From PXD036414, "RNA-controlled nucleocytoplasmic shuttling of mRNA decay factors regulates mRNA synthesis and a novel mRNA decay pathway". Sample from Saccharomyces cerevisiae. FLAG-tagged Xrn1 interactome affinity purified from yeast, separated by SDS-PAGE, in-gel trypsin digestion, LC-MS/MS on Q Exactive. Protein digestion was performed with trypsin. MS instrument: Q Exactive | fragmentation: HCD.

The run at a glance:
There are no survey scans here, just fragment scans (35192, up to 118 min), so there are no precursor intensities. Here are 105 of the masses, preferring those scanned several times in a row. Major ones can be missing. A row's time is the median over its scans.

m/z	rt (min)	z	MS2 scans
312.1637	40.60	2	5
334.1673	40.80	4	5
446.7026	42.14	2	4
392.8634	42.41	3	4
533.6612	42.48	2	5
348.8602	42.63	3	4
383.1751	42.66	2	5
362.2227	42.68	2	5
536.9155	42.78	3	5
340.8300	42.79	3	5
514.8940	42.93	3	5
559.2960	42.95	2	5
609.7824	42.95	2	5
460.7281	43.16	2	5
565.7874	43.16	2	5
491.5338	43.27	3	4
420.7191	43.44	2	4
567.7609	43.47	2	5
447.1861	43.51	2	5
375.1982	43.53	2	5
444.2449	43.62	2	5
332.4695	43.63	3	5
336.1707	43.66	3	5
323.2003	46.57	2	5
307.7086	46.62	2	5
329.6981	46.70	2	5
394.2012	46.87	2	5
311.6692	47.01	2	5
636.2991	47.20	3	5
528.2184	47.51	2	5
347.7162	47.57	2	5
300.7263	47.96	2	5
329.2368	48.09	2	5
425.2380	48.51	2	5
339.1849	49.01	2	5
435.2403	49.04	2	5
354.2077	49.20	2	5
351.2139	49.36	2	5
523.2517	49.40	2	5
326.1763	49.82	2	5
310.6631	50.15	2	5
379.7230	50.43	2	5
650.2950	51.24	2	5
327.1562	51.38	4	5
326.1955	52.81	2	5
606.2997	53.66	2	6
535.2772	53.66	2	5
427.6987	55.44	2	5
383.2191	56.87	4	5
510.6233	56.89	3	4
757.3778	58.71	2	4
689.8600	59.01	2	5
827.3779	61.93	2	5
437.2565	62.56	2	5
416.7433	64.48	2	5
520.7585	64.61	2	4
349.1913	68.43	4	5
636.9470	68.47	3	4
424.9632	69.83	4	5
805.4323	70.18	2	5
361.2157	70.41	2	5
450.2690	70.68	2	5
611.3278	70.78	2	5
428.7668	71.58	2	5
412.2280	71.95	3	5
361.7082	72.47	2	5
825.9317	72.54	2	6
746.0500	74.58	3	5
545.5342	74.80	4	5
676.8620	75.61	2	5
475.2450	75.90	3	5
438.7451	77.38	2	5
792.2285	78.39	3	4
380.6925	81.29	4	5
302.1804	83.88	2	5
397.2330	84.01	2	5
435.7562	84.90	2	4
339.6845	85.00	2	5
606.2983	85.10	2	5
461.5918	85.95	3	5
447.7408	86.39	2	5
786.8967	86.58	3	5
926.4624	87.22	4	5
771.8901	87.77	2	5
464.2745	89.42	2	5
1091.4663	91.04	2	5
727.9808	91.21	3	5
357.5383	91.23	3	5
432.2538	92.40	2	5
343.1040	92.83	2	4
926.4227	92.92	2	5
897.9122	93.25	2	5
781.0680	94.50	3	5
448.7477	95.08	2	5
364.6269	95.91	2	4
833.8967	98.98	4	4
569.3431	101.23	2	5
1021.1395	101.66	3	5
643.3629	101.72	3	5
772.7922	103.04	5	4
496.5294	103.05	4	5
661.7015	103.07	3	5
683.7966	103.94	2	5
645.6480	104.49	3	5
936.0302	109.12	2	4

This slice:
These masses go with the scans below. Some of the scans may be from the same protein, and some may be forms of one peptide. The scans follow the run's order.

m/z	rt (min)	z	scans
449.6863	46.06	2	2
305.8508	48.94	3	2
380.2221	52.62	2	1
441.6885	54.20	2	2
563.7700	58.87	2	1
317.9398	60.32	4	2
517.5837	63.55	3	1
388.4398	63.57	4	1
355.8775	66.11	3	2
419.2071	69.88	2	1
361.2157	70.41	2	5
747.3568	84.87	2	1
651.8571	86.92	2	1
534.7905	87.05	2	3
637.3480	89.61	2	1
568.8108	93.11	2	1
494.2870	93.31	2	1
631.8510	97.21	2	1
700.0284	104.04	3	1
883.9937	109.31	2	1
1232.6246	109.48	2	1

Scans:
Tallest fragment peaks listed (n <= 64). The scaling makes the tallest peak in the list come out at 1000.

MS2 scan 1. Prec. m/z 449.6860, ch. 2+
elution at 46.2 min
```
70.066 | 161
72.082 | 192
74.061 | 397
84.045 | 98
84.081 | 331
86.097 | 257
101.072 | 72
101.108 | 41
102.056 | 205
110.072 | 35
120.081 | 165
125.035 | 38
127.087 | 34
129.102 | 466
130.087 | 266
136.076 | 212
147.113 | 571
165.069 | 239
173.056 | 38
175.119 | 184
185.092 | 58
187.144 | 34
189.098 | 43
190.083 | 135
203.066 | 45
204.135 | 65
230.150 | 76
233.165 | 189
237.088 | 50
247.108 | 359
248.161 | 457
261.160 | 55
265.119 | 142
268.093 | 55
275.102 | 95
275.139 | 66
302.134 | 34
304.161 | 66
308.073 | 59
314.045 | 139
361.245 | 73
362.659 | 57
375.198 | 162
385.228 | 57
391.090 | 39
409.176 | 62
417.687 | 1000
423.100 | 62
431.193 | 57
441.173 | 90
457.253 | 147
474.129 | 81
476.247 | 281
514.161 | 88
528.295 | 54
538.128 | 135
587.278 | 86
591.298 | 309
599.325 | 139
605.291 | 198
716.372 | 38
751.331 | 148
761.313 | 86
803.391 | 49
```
Fragment annotation:
Imm-T	74.061
Imm-K-NH3	84.081
Imm-L/I	86.097
Imm-K	101.108
y1-H2O	129.102
y1-NH3	130.087
y1	147.113
y2-H2O	230.150
y2	248.161
b2	308.073
y3	361.245
int. C(+57.02)DD	391.090
precursor-CH4SO++	417.687
b3	423.100
precursor-NH3++	441.173
b4-CH4SO	474.129
b4	538.128
y5	591.298
y6	751.331
Likeliest peptide: M(+15.99)C(+57.02)DDITK (confidence 99%)
Source protein: ATP-dependent RNA helicase DBP2 (DBP2, P24783)

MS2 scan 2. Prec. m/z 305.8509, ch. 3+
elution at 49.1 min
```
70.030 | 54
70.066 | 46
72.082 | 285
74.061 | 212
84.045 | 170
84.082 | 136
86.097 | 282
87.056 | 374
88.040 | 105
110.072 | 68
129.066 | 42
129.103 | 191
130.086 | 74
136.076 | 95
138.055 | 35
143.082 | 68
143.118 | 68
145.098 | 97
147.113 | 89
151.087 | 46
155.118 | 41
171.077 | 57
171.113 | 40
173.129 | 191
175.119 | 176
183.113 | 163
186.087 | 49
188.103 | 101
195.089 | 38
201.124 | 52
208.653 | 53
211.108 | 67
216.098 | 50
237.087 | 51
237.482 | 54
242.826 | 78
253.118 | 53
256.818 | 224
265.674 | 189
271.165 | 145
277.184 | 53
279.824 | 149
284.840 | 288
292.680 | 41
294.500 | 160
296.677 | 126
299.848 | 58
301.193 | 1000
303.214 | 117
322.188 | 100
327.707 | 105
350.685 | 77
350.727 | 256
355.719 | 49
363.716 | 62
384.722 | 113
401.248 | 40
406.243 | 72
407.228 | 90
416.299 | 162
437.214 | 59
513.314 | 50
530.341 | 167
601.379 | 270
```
Fragment annotation:
Imm-V	72.082
Imm-T	74.061
Imm-K-NH3	84.082
Imm-L/I	86.097
a1	87.056
int. VA-CO	143.118
int. VA	171.113
int. TV-CO	173.129
y1	175.119
int. TV-H2O	183.113
int. AN	186.087
a2	188.103
int. TV	201.124
y3++	208.653
b2	216.098
y4++	265.674
y5-NH3++	292.680
precursor-H2O+++	299.848
y5++	301.193
y2	303.214
y6++	350.727
y7++	401.248
y3	416.299
y4-NH3	513.314
y4	530.341
y5	601.379
Likeliest peptide: NTVANLKR (confidence 99%)
Source protein: Heat shock protein homolog SSE1 (SSE1, P32589)

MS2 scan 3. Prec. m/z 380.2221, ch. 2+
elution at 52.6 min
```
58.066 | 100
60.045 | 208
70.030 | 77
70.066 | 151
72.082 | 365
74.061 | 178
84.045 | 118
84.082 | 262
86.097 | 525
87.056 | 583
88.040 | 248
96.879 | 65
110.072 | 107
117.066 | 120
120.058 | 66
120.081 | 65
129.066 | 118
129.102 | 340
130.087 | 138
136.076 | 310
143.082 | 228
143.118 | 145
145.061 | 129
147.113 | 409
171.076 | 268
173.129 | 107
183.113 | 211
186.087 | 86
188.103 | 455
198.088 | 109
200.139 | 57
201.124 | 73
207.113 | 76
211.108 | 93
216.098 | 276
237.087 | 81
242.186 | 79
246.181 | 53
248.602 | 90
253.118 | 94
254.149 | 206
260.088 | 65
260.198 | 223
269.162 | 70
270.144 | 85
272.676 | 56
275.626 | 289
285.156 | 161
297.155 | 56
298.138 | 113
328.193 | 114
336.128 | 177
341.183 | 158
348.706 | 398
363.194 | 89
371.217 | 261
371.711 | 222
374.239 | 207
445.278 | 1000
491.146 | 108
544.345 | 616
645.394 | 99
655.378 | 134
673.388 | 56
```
Against scan 2, this peptide measures about 156.10 Da lighter. Shared peaks include that scan's b2. Moved by the same mass, divided by the ion's charge: scan 2's y2 to 147.113 (y1 here), y3 to 260.198 (y2 here), y4 to 374.239 (y3 here), y5 to 445.278 (y4 here), y6++ to 272.676 (y5++ here).
Fragment annotation:
Imm-V	72.082
Imm-T	74.061
Imm-K-NH3	84.082
Imm-L/I	86.097
a1	87.056
y1-H2O	129.102
y1-NH3	130.087
y1	147.113
int. TV-CO	173.129
int. TV-H2O	183.113
int. AN	186.087
a2	188.103
b2-H2O	198.088
int. TV	201.124
b2	216.098
y2-H2O	242.186
y2	260.198
y5++	272.676
int. VAN	285.156
b3-H2O	297.155
b3-NH3	298.138
precursor-H2O++	371.217
precursor-NH3++	371.711
y3	374.239
y4	445.278
y5	544.345
y6	645.394
Likeliest peptide: NTVANLK (confidence 99%)
Source protein: Heat shock protein homolog SSE1 (SSE1, P32589)

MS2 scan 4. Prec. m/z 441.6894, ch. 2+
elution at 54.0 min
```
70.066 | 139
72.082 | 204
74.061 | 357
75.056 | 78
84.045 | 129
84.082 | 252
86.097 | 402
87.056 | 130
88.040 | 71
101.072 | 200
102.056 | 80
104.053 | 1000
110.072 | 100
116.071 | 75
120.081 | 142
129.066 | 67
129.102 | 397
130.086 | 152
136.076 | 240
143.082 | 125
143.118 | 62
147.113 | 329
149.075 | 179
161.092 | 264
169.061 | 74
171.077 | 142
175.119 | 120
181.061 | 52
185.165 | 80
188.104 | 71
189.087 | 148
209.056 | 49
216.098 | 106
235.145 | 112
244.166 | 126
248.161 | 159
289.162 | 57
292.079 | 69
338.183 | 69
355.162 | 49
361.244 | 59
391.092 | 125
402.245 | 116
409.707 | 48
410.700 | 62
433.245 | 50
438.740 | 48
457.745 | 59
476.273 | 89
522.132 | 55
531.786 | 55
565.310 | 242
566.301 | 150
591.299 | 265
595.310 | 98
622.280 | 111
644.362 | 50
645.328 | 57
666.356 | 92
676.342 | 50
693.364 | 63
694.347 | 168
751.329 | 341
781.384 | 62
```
Relative to scan 1, the neutral mass is about 15.99 Da lighter. Shared peaks include that scan's y1, y2, y3, y5 and y6. Shifted by that mass: scan 1's b2 to 292.079, b4 to 522.132.
Fragment annotation:
Imm-T	74.061
Imm-K-NH3	84.082
Imm-L/I	86.097
Imm-D	88.040
Imm-M	104.053
y1-H2O	129.102
y1-NH3	130.086
y1	147.113
y2	248.161
b2	292.079
y3	361.244
int. C(+57.02)DD	391.092
y4	476.273
b4	522.132
y5	591.299
y6	751.329
Likeliest peptide: MC(+57.02)DDITK (confidence 99%)
Source protein: ATP-dependent RNA helicase DBP2 (DBP2, P24783)

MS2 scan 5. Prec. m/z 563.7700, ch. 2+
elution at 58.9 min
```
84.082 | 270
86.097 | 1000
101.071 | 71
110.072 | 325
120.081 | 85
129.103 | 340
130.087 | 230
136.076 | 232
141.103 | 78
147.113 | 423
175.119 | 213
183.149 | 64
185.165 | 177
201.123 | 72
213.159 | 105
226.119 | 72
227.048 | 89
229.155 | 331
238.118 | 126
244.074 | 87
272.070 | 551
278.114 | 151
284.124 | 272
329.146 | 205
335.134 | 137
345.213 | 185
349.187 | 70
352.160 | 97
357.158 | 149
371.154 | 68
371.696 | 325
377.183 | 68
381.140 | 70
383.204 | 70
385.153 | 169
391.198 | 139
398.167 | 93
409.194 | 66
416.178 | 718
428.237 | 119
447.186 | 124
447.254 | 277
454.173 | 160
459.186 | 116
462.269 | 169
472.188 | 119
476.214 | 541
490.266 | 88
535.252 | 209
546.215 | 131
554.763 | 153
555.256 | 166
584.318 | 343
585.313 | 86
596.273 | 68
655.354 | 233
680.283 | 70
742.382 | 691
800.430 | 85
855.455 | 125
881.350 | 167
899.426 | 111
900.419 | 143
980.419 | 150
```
Fragment annotation:
Imm-K-NH3	84.082
Imm-L/I	86.097
Imm-H	110.072
y1-H2O	129.103
y1-NH3	130.087
y1	147.113
int. IS	201.123
y2-NH3	229.155
a2	244.074
b2	272.070
a3	357.158
y7++	371.696
b3	385.153
y8++	428.237
y4	447.254
b4-H2O	454.173
b4	472.188
precursor-H2O++	554.763
precursor-NH3++	555.256
y5	584.318
y6	655.354
b6	680.283
y7	742.382
y8	855.455
b8	881.350
b9	980.419
Likeliest peptide: C(+57.02)Q(-17.03)ISAHSNVK (confidence 90%)
Source protein: Translation initiation factor eIF2B subunit gamma (GCD1, P09032)

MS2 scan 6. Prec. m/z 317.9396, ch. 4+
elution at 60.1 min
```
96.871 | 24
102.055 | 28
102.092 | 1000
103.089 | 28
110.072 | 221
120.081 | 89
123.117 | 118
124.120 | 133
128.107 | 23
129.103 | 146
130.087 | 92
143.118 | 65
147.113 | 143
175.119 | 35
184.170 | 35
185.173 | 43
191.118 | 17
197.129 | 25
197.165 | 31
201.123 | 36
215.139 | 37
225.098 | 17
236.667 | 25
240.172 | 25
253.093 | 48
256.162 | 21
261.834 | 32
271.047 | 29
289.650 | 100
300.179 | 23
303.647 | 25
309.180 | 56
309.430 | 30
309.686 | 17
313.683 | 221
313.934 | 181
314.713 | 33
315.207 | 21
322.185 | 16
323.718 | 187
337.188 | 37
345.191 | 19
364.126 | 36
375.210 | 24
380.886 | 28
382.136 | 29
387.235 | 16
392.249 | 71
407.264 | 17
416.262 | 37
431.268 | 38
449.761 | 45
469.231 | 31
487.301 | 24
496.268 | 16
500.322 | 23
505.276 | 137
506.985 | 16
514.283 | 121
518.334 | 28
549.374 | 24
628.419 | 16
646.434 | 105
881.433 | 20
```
Fragment annotation:
Imm-E	102.055
Imm-H	110.072
Imm-F	120.081
y1-H2O	129.103
y1-NH3	130.087
y1	147.113
y6+++	261.834
y7+++	300.179
b5-NH3++	303.647
precursor-NH3++++	313.683
precursor-NH3++++ M+1	313.934
y5-NH3++	315.207
y5++	323.718
b8+++	337.188
int. EDH-H2O	364.126
y9+++	380.886
int. EDH	382.136
y6++	392.249
y3	407.264
y7++	449.761
b4-NH3	469.231
b8-H2O++	496.268
int. PK(+14.02)FL	500.322
b8++	505.276
y8++	514.283
y4	549.374
y5	646.434
Likeliest peptide: KLEDHPK(+14.02)FLK (confidence 90%)
Source protein: Elongation factor 1-alpha (TEF1, P02994)

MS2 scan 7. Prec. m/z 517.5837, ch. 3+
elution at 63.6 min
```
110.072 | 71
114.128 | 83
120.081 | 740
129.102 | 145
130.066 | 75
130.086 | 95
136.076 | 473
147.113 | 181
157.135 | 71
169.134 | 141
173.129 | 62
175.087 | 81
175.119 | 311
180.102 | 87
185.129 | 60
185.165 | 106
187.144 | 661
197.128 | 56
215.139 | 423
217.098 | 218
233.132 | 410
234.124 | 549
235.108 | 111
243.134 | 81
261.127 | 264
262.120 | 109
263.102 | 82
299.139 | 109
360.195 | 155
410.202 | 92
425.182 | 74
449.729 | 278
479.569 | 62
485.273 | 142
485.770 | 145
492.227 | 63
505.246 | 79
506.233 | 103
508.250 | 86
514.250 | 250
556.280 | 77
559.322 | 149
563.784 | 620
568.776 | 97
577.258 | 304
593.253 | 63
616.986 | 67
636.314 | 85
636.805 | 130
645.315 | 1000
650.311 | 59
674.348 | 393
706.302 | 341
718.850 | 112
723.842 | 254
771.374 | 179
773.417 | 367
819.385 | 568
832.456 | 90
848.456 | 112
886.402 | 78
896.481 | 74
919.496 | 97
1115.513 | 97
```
Fragment annotation:
Imm-H	110.072
Imm-F	120.081
Imm-Y	136.076
y1	175.119
a2	234.124
b2	262.120
b3	425.182
y7++	449.729
y11+++	479.569
y8-H2O++	505.246
y8++	514.250
y9++	563.784
y10-H2O++	636.314
y10-NH3++	636.805
y10++	645.315
y11++	718.850
Likeliest peptide: NFYVEHESVRDR (confidence 99%)
Source protein: ATP-dependent RNA helicase DBP2 (DBP2, P24783)

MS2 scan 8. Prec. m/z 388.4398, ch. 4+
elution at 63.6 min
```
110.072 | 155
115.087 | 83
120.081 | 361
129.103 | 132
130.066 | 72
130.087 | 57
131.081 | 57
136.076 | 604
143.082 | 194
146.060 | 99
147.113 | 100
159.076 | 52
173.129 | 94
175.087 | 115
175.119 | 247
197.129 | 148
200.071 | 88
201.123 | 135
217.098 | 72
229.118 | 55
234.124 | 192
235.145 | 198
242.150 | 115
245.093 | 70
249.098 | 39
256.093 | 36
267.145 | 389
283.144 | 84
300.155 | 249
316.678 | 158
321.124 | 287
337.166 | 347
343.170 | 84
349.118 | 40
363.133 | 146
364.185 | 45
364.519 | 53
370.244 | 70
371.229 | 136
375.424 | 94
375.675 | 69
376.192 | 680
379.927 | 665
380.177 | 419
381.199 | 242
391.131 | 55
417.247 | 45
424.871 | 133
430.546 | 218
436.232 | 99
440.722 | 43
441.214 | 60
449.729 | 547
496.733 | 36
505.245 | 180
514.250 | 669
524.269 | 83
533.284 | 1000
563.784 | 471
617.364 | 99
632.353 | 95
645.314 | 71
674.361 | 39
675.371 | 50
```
Same neutral mass as scan 7, at another charge and at about the same time. Recurring here: that scan's y1, y7++, y8++, y9++ and y10++.
Fragment annotation:
Imm-H	110.072
Imm-F	120.081
Imm-Y	136.076
y1	175.119
int. VE-CO	201.123
int. VE	229.118
a2	234.124
b2-NH3	245.093
y7+++	300.155
y5++	316.678
y8+++	343.170
y9+++	376.192
y6++	381.199
y10+++	430.546
y7-H2O++	440.722
y7-NH3++	441.214
y7++	449.729
y8-H2O++	505.245
y8++	514.250
y9++	563.784
y5	632.353
y10++	645.314
Likeliest peptide: NFYVEHESVRDR (confidence 99%)
Source protein: ATP-dependent RNA helicase DBP2 (DBP2, P24783)

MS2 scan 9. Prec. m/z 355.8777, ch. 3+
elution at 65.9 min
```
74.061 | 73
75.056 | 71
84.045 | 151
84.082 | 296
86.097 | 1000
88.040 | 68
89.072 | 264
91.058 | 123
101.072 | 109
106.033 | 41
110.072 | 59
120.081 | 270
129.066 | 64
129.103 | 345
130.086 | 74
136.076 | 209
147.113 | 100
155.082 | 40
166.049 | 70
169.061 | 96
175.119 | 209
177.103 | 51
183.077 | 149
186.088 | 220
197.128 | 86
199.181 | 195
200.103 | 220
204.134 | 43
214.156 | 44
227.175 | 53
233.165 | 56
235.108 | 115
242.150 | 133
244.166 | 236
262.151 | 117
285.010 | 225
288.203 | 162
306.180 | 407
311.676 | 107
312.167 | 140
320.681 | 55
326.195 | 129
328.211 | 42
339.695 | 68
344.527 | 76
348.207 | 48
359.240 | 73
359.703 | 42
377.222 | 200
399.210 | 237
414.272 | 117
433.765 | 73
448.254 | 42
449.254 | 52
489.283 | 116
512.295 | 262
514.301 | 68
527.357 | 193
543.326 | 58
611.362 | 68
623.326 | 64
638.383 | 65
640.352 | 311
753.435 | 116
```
Fragment annotation:
Imm-Q-NH3	84.045
Imm-L/I	86.097
Imm-Q	101.072
Imm-H	110.072
y1	175.119
b2-NH3	183.077
b2	200.103
y2	262.151
y5-H2O++	311.676
y5-NH3++	312.167
y5++	320.681
y6++	377.222
y3	399.210
y7++	433.765
y8-NH3++	489.283
y4	512.295
y5-NH3	623.326
y5	640.352
y6	753.435
Likeliest peptide: AQILQIHSR (confidence 99%)
Source protein: 26S proteasome regulatory subunit 6A (RPT5, P33297)

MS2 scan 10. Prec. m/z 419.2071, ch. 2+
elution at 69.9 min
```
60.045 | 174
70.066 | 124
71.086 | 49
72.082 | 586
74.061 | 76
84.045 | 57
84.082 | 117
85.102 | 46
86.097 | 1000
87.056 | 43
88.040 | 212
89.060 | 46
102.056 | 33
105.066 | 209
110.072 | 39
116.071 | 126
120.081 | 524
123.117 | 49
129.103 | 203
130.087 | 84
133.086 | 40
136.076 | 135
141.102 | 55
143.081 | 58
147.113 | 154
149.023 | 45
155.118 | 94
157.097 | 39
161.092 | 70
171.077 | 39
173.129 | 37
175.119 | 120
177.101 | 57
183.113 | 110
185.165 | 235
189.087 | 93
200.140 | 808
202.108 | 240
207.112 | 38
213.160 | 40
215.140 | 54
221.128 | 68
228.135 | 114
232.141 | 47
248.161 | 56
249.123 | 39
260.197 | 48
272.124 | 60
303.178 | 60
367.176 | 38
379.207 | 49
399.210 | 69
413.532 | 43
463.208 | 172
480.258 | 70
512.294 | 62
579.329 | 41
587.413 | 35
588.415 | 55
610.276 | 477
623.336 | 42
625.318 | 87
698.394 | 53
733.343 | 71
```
Fragment annotation:
Imm-L/I	86.097
a1	87.056
Imm-F	120.081
y1	175.119
a2	200.140
b2	228.135
y2	232.141
y3	303.178
y4	463.208
y5	610.276
Likeliest peptide: NIFC(+57.02)AGR (confidence 98%)
Source protein: T-complex protein 1 subunit eta (CCT7, P42943)

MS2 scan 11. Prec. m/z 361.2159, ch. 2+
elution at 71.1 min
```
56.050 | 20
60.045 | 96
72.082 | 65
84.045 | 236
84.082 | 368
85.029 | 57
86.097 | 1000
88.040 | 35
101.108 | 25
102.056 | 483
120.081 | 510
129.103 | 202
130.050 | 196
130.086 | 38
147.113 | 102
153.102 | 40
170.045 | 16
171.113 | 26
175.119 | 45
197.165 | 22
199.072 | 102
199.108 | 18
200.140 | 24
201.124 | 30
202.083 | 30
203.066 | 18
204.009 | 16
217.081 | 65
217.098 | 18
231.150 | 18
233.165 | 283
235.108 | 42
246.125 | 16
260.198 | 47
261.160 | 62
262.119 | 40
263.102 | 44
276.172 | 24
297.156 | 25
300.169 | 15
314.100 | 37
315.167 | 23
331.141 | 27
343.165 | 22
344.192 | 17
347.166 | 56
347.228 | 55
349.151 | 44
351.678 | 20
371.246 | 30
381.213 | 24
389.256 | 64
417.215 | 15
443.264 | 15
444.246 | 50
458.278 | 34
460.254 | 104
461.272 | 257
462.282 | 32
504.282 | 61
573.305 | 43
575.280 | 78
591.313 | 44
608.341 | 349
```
Fragment annotation:
Imm-S	60.045
Imm-K-NH3	84.082
Imm-L/I	86.097
Imm-K	101.108
Imm-F	120.081
y1-H2O	129.103
y1-NH3	130.086
y1	147.113
b2-H2O	153.102
b2	171.113
a3	200.140
y3	381.213
y6-NH3	591.313
y6	608.341
Likeliest peptide: LGGIFSK (confidence 35%); LGGLFSK (confidence 35%); another sequence or form (confidence 30%)
The I/L forms fit the peaks equally well.
Source protein: DNA replication regulator DPB11 (DPB11, P47027) (or a close relative), if the peptide is right

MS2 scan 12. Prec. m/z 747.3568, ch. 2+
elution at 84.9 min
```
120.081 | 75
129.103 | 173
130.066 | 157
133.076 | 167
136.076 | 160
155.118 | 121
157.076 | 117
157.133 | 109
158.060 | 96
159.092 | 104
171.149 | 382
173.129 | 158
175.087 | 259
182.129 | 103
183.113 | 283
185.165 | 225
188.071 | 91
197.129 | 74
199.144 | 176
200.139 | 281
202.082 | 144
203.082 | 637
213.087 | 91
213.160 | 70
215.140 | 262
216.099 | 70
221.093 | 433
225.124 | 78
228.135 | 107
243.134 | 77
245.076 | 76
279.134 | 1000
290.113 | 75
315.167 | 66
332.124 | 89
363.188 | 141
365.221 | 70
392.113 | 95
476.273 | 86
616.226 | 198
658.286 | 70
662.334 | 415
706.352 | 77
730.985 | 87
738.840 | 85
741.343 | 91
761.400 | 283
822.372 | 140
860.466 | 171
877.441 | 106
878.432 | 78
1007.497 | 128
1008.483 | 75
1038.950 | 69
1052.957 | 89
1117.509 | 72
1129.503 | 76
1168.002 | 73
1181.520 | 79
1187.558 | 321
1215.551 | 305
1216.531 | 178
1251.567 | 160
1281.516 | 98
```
Fragment annotation:
y1-H2O	129.103
a2	215.140
b2-H2O	225.124
b2	243.134
y3	363.188
y4	476.273
b5-H2O	616.226
y6	662.334
precursor-NH3++	738.840
y7	761.400
y8	860.466
y9	1007.497
y11	1251.567
Likeliest peptide: ELDEM(+15.99)VVGEITDK (confidence 99%)
Source protein: T-complex protein 1 subunit theta (CCT8, P47079)

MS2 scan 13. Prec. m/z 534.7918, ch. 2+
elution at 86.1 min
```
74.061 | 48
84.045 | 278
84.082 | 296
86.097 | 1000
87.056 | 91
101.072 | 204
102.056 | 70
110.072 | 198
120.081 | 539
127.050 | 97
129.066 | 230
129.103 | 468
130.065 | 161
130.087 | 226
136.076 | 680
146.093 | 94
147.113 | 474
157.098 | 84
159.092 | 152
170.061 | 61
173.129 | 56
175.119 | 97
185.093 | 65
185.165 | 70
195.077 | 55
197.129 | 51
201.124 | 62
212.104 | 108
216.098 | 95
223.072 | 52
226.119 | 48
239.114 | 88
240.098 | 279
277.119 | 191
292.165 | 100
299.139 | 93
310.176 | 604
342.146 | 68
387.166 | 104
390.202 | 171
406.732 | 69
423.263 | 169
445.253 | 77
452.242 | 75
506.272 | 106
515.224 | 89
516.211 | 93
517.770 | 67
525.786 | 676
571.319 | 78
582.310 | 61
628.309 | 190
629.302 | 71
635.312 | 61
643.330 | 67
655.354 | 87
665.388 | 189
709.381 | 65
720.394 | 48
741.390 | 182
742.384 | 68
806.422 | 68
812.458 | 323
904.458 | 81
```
Fragment annotation:
Imm-E-H2O	84.045
Imm-K-NH3	84.082
Imm-L/I	86.097
a1	101.072
Imm-E	102.056
Imm-F	120.081
y1-H2O	129.103
y1-NH3	130.087
Imm-Y	136.076
y1	147.113
b2-H2O	239.114
b2-NH3	240.098
int. FE	277.119
y2-H2O	292.165
y2	310.176
b3-NH3	387.166
int. FEL	390.202
y6++	406.732
y3	423.263
b4-H2O	515.224
b4-NH3	516.211
precursor-H2O++	525.786
b5-H2O	628.309
y5	665.388
b6-H2O	741.390
b6-NH3	742.384
y6	812.458
b7-H2O	904.458
Likeliest peptide: QQFELIYK (confidence 99%)
Source protein: Translation initiation factor eIF2B subunit gamma (GCD1, P09032)

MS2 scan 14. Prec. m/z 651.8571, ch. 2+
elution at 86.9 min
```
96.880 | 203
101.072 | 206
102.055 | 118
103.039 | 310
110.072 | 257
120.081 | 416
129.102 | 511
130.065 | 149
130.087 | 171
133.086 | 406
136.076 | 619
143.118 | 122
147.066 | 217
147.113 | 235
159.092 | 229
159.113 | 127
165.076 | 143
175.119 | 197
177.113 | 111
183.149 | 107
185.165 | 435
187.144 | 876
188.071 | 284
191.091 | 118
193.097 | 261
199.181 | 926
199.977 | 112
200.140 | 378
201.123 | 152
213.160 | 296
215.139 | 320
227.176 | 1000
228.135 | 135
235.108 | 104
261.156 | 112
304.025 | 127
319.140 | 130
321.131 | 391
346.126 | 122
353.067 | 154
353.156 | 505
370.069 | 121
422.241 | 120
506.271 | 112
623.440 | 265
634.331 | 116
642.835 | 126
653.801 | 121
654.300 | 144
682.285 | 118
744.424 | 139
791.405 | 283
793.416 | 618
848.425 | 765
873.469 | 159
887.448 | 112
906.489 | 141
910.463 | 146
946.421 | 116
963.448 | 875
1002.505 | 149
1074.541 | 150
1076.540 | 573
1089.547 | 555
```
Fragment annotation:
Imm-E	102.055
Imm-Y	136.076
y1	175.119
a2	199.181
b2	227.176
int. GGI	228.135
y7	791.405
y8	848.425
y9-NH3	946.421
y9	963.448
y10	1076.540
Likeliest peptide: ILIDGPYGGIER (confidence 90%)
Source protein: Ferric/cupric reductase transmembrane component 7 (FRE7, Q12333)

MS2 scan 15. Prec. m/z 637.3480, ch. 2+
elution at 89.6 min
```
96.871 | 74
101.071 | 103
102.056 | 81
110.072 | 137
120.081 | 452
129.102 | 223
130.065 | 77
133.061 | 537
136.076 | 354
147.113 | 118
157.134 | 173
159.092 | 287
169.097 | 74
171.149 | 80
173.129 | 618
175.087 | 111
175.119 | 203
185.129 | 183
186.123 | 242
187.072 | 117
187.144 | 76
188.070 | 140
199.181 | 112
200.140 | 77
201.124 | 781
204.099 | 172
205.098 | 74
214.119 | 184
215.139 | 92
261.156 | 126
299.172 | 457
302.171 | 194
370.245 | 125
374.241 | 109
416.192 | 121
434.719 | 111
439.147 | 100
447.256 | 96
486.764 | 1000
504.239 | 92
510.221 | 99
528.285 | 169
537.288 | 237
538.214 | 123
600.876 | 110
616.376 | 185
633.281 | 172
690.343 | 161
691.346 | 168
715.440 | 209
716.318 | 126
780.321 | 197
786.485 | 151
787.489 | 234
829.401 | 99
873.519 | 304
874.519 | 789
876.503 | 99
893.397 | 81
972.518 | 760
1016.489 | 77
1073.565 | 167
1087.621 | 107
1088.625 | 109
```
Fragment annotation:
Imm-E	102.056
y1-H2O	129.102
y1	147.113
a2	173.129
y2-H2O	186.123
b2	201.124
y3	261.156
b3	302.171
y4	374.241
y9++	486.764
y10-H2O++	528.285
y10++	537.288
y7	715.440
y9	972.518
y10	1073.565
Likeliest peptide: SLTPC(+57.02)VLELGGK (confidence 99%)
Source protein: Fatty aldehyde dehydrogenase HFD1 (HFD1, Q04458)

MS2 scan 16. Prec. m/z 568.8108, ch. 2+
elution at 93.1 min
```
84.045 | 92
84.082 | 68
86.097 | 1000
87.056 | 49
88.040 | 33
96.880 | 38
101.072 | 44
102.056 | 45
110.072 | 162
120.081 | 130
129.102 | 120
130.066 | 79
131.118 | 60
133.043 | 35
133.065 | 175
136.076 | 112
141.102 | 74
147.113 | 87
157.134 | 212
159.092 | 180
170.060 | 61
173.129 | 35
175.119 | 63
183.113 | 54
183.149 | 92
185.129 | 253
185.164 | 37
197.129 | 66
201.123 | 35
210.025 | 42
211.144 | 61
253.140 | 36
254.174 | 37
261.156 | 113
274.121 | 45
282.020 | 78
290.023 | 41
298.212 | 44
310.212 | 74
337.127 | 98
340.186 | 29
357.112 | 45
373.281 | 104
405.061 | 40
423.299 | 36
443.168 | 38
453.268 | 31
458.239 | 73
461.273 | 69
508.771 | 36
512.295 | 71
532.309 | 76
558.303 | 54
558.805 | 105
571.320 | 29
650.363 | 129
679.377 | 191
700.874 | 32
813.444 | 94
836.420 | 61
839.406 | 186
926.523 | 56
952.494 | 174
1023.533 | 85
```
Fragment annotation:
Imm-K-NH3	84.082
Imm-L/I	86.097
Imm-N	87.056
Imm-F	120.081
y1-H2O	129.102
Imm-C(cam)	133.043
y1	147.113
a2	157.134
int. SL-CO	173.129
int. SL-H2O	183.113
b2	185.129
int. SL	201.123
y2	261.156
int. LC(+57.02)	274.121
b3	298.212
y6++	340.186
b4	458.239
y4	461.273
y5	532.309
y6	679.377
y7	839.406
y8	952.494
y9	1023.533
Likeliest peptide: LALC(+57.02)FASLNK (confidence 99%)
Source protein: N-terminal acetyltransferase A complex subunit NAT1 (NAT1, P12945)

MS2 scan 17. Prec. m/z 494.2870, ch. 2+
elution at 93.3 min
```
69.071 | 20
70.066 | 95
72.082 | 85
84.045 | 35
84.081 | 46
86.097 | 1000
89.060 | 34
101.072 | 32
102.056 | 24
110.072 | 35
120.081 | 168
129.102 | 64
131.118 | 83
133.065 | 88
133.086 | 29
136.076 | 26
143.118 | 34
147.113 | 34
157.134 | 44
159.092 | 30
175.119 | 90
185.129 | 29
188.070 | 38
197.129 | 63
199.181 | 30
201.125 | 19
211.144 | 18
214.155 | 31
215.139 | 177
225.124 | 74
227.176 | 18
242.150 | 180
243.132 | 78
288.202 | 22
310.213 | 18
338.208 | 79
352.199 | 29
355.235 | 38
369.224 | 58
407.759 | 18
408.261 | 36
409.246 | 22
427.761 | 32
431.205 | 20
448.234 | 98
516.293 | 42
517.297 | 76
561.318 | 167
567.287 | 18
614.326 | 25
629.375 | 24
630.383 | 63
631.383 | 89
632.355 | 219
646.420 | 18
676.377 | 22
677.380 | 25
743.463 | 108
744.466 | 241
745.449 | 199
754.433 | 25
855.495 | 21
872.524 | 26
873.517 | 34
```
Fragment annotation:
Imm-E-H2O	84.045
Imm-L/I	86.097
a1	102.056
int. LA-CO	157.134
y1	175.119
int. LA	185.129
int. LL-CO	199.181
a2	215.139
b2-H2O	225.124
int. LL	227.176
b2	243.132
y2	288.202
b3-H2O	338.208
b4-H2O	409.246
y3-NH3	431.205
y3	448.234
y4	561.318
y5	632.355
Likeliest peptide: ELLAIC(+57.02)LR (confidence 99%)
Source protein: 60S ribosomal export protein NMD3 (NMD3, P38861)

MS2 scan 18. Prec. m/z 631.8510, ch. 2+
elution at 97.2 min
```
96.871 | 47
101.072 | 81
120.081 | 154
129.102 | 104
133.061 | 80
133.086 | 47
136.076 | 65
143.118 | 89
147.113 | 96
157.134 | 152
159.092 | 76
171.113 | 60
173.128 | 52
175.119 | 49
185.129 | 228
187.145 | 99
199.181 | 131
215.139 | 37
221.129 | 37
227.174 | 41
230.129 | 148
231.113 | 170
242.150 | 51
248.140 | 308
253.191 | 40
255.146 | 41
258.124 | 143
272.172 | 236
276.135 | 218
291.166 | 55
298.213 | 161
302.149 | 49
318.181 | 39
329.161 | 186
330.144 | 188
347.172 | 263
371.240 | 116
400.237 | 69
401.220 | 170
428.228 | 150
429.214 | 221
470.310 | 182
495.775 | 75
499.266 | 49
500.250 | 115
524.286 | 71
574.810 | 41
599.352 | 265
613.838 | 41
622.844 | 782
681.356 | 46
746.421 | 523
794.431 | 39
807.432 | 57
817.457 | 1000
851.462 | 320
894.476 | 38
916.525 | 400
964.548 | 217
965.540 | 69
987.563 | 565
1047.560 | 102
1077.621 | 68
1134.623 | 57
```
Fragment annotation:
a1	101.072
Imm-F	120.081
int. AV-CO	143.118
int. AV	171.113
y1	175.119
int. AVA	242.150
a2	248.140
y2-NH3	255.146
b2-H2O	258.124
y2	272.172
b2	276.135
int. FAV	318.181
b3-H2O	329.161
b3-NH3	330.144
b3	347.172
y3	371.240
b4-H2O	428.228
b4-NH3	429.214
y4	470.310
b5-H2O	499.266
b5-NH3	500.250
y5	599.352
precursor-H2O++	622.844
y6	746.421
y7	817.457
y8	916.525
y9	987.563
y10	1134.623
Likeliest peptide: QFAVAFEVVPR (confidence 99%)
Source protein: T-complex protein 1 subunit theta (CCT8, P47079)

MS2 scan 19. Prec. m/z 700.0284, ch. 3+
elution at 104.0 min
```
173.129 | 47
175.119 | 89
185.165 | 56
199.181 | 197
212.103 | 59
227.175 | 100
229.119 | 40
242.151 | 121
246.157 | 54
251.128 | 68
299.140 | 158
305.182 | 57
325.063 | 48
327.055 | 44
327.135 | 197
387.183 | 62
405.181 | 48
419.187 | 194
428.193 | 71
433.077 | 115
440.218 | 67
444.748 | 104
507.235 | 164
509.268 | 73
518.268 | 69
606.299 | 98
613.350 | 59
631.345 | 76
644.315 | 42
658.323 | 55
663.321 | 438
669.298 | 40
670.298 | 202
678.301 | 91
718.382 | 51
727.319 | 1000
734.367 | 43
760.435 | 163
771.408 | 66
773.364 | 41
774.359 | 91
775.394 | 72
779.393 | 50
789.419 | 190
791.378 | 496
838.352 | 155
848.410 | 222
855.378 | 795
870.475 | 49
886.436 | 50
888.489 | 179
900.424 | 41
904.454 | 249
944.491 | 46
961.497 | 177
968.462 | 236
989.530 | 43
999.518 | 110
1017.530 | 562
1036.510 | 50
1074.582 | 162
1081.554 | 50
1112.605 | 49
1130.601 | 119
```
Fragment annotation:
y1	175.119
a2	199.181
b2	227.175
int. VE	229.119
int. IQ	242.151
y2	246.157
int. ISM(+15.99)G	405.181
y7++	428.193
y4	507.235
b5	518.268
y5-CH4SO	606.299
b6	631.345
y6-CH4SO	663.321
y5	670.298
b7	718.382
y6	727.319
y13++	734.367
b8-H2O	771.408
b8	789.419
y7-CH4SO	791.378
y7-NH3	838.352
y7	855.378
b9-H2O	870.475
b9	888.489
y8	968.462
a10	989.530
b10-H2O	999.518
b10	1017.530
y9	1081.554
b11-H2O	1112.605
Likeliest peptide: LISM(+15.99)GLSAVEIIQGYNM(+15.99)AR (confidence 99%)
Source protein: T-complex protein 1 subunit theta (CCT8, P47079)

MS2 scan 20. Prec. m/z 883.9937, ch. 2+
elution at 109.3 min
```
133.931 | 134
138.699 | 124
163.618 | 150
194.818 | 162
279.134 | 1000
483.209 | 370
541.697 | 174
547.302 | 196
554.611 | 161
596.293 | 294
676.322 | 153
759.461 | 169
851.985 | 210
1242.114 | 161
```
Fragment annotation:
b4	483.209
y4	547.302
b5	596.293
y6	759.461
precursor-CH4SO++	851.985
Likeliest peptide: (-17.03)-QIEELVEAIVLPM(+15.99)KR (confidence 90%)
Source protein: 26S proteasome regulatory subunit 6A (RPT5, P33297)

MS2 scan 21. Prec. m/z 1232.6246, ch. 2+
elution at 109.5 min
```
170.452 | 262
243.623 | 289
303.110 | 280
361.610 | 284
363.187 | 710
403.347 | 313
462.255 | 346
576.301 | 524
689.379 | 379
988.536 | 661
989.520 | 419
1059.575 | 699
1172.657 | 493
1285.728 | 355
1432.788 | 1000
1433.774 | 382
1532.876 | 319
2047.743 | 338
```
Fragment annotation:
y3	363.187
y4	462.255
y5	576.301
y6	689.379
y9	988.536
y10	1059.575
y11	1172.657
y12	1285.728
y13	1432.788
Likeliest peptide: IDM(+15.99)GDGTNLVM(+15.99)ILAGELLNVSEK (confidence 90%)
Source protein: T-complex protein 1 subunit theta (CCT8, P47079)

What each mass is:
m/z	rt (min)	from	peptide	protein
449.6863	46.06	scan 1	M(+15.99)C(+57.02)DDITK	DBP2
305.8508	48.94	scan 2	NTVANLKR	SSE1
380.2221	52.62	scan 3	NTVANLK	SSE1
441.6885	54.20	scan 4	MC(+57.02)DDITK	DBP2
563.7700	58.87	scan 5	C(+57.02)Q(-17.03)ISAHSNVK	GCD1
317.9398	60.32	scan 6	KLEDHPK(+14.02)FLK	TEF1
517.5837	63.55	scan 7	NFYVEHESVRDR	DBP2
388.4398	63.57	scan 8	NFYVEHESVRDR	DBP2
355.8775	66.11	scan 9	AQILQIHSR	RPT5
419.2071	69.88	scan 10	NIFC(+57.02)AGR	CCT7
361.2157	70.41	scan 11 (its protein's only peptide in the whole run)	LGGIFSK (only a guess)	DPB11 (or a close relative), if the peptide is right (rests on one peptide)
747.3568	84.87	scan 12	ELDEM(+15.99)VVGEITDK	CCT8
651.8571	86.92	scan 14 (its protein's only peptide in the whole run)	ILIDGPYGGIER	FRE7 (rests on one peptide)
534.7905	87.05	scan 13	QQFELIYK	GCD1
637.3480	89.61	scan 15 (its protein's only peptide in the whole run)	SLTPC(+57.02)VLELGGK	HFD1 (rests on one peptide)
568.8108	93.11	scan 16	LALC(+57.02)FASLNK	NAT1
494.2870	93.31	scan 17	ELLAIC(+57.02)LR	NMD3
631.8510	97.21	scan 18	QFAVAFEVVPR	CCT8
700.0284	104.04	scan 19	LISM(+15.99)GLSAVEIIQGYNM(+15.99)AR	CCT8
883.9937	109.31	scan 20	(-17.03)-QIEELVEAIVLPM(+15.99)KR	RPT5
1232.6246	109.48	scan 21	IDM(+15.99)GDGTNLVM(+15.99)ILAGELLNVSEK	CCT8

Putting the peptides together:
- Scans 1, 4, 7 and 8: 2 peptides of ATP-dependent RNA helicase DBP2 (DBP2, P24783). These scans cover residues 76-87 and 372-378 of its 546 residues.
- Scans 2 and 3: 2 peptides of Heat shock protein homolog SSE1 (SSE1, P32589). These scans cover residues 63-70 of its 693 residues.
- Scans 5 and 13: 2 peptides of Translation initiation factor eIF2B subunit gamma (GCD1, P09032). These scans cover residues 117-124 and 438-447 of its 578 residues.
- Scans 9 and 20: 2 peptides of 26S proteasome regulatory subunit 6A (RPT5, P33297). These scans cover residues 189-203 and 358-366 of its 434 residues.
- Scans 12, 18, 19 and 21: 4 peptides of T-complex protein 1 subunit theta (CCT8, P47079). These scans cover residues 94-135, 141-153 and 451-461 of its 568 residues.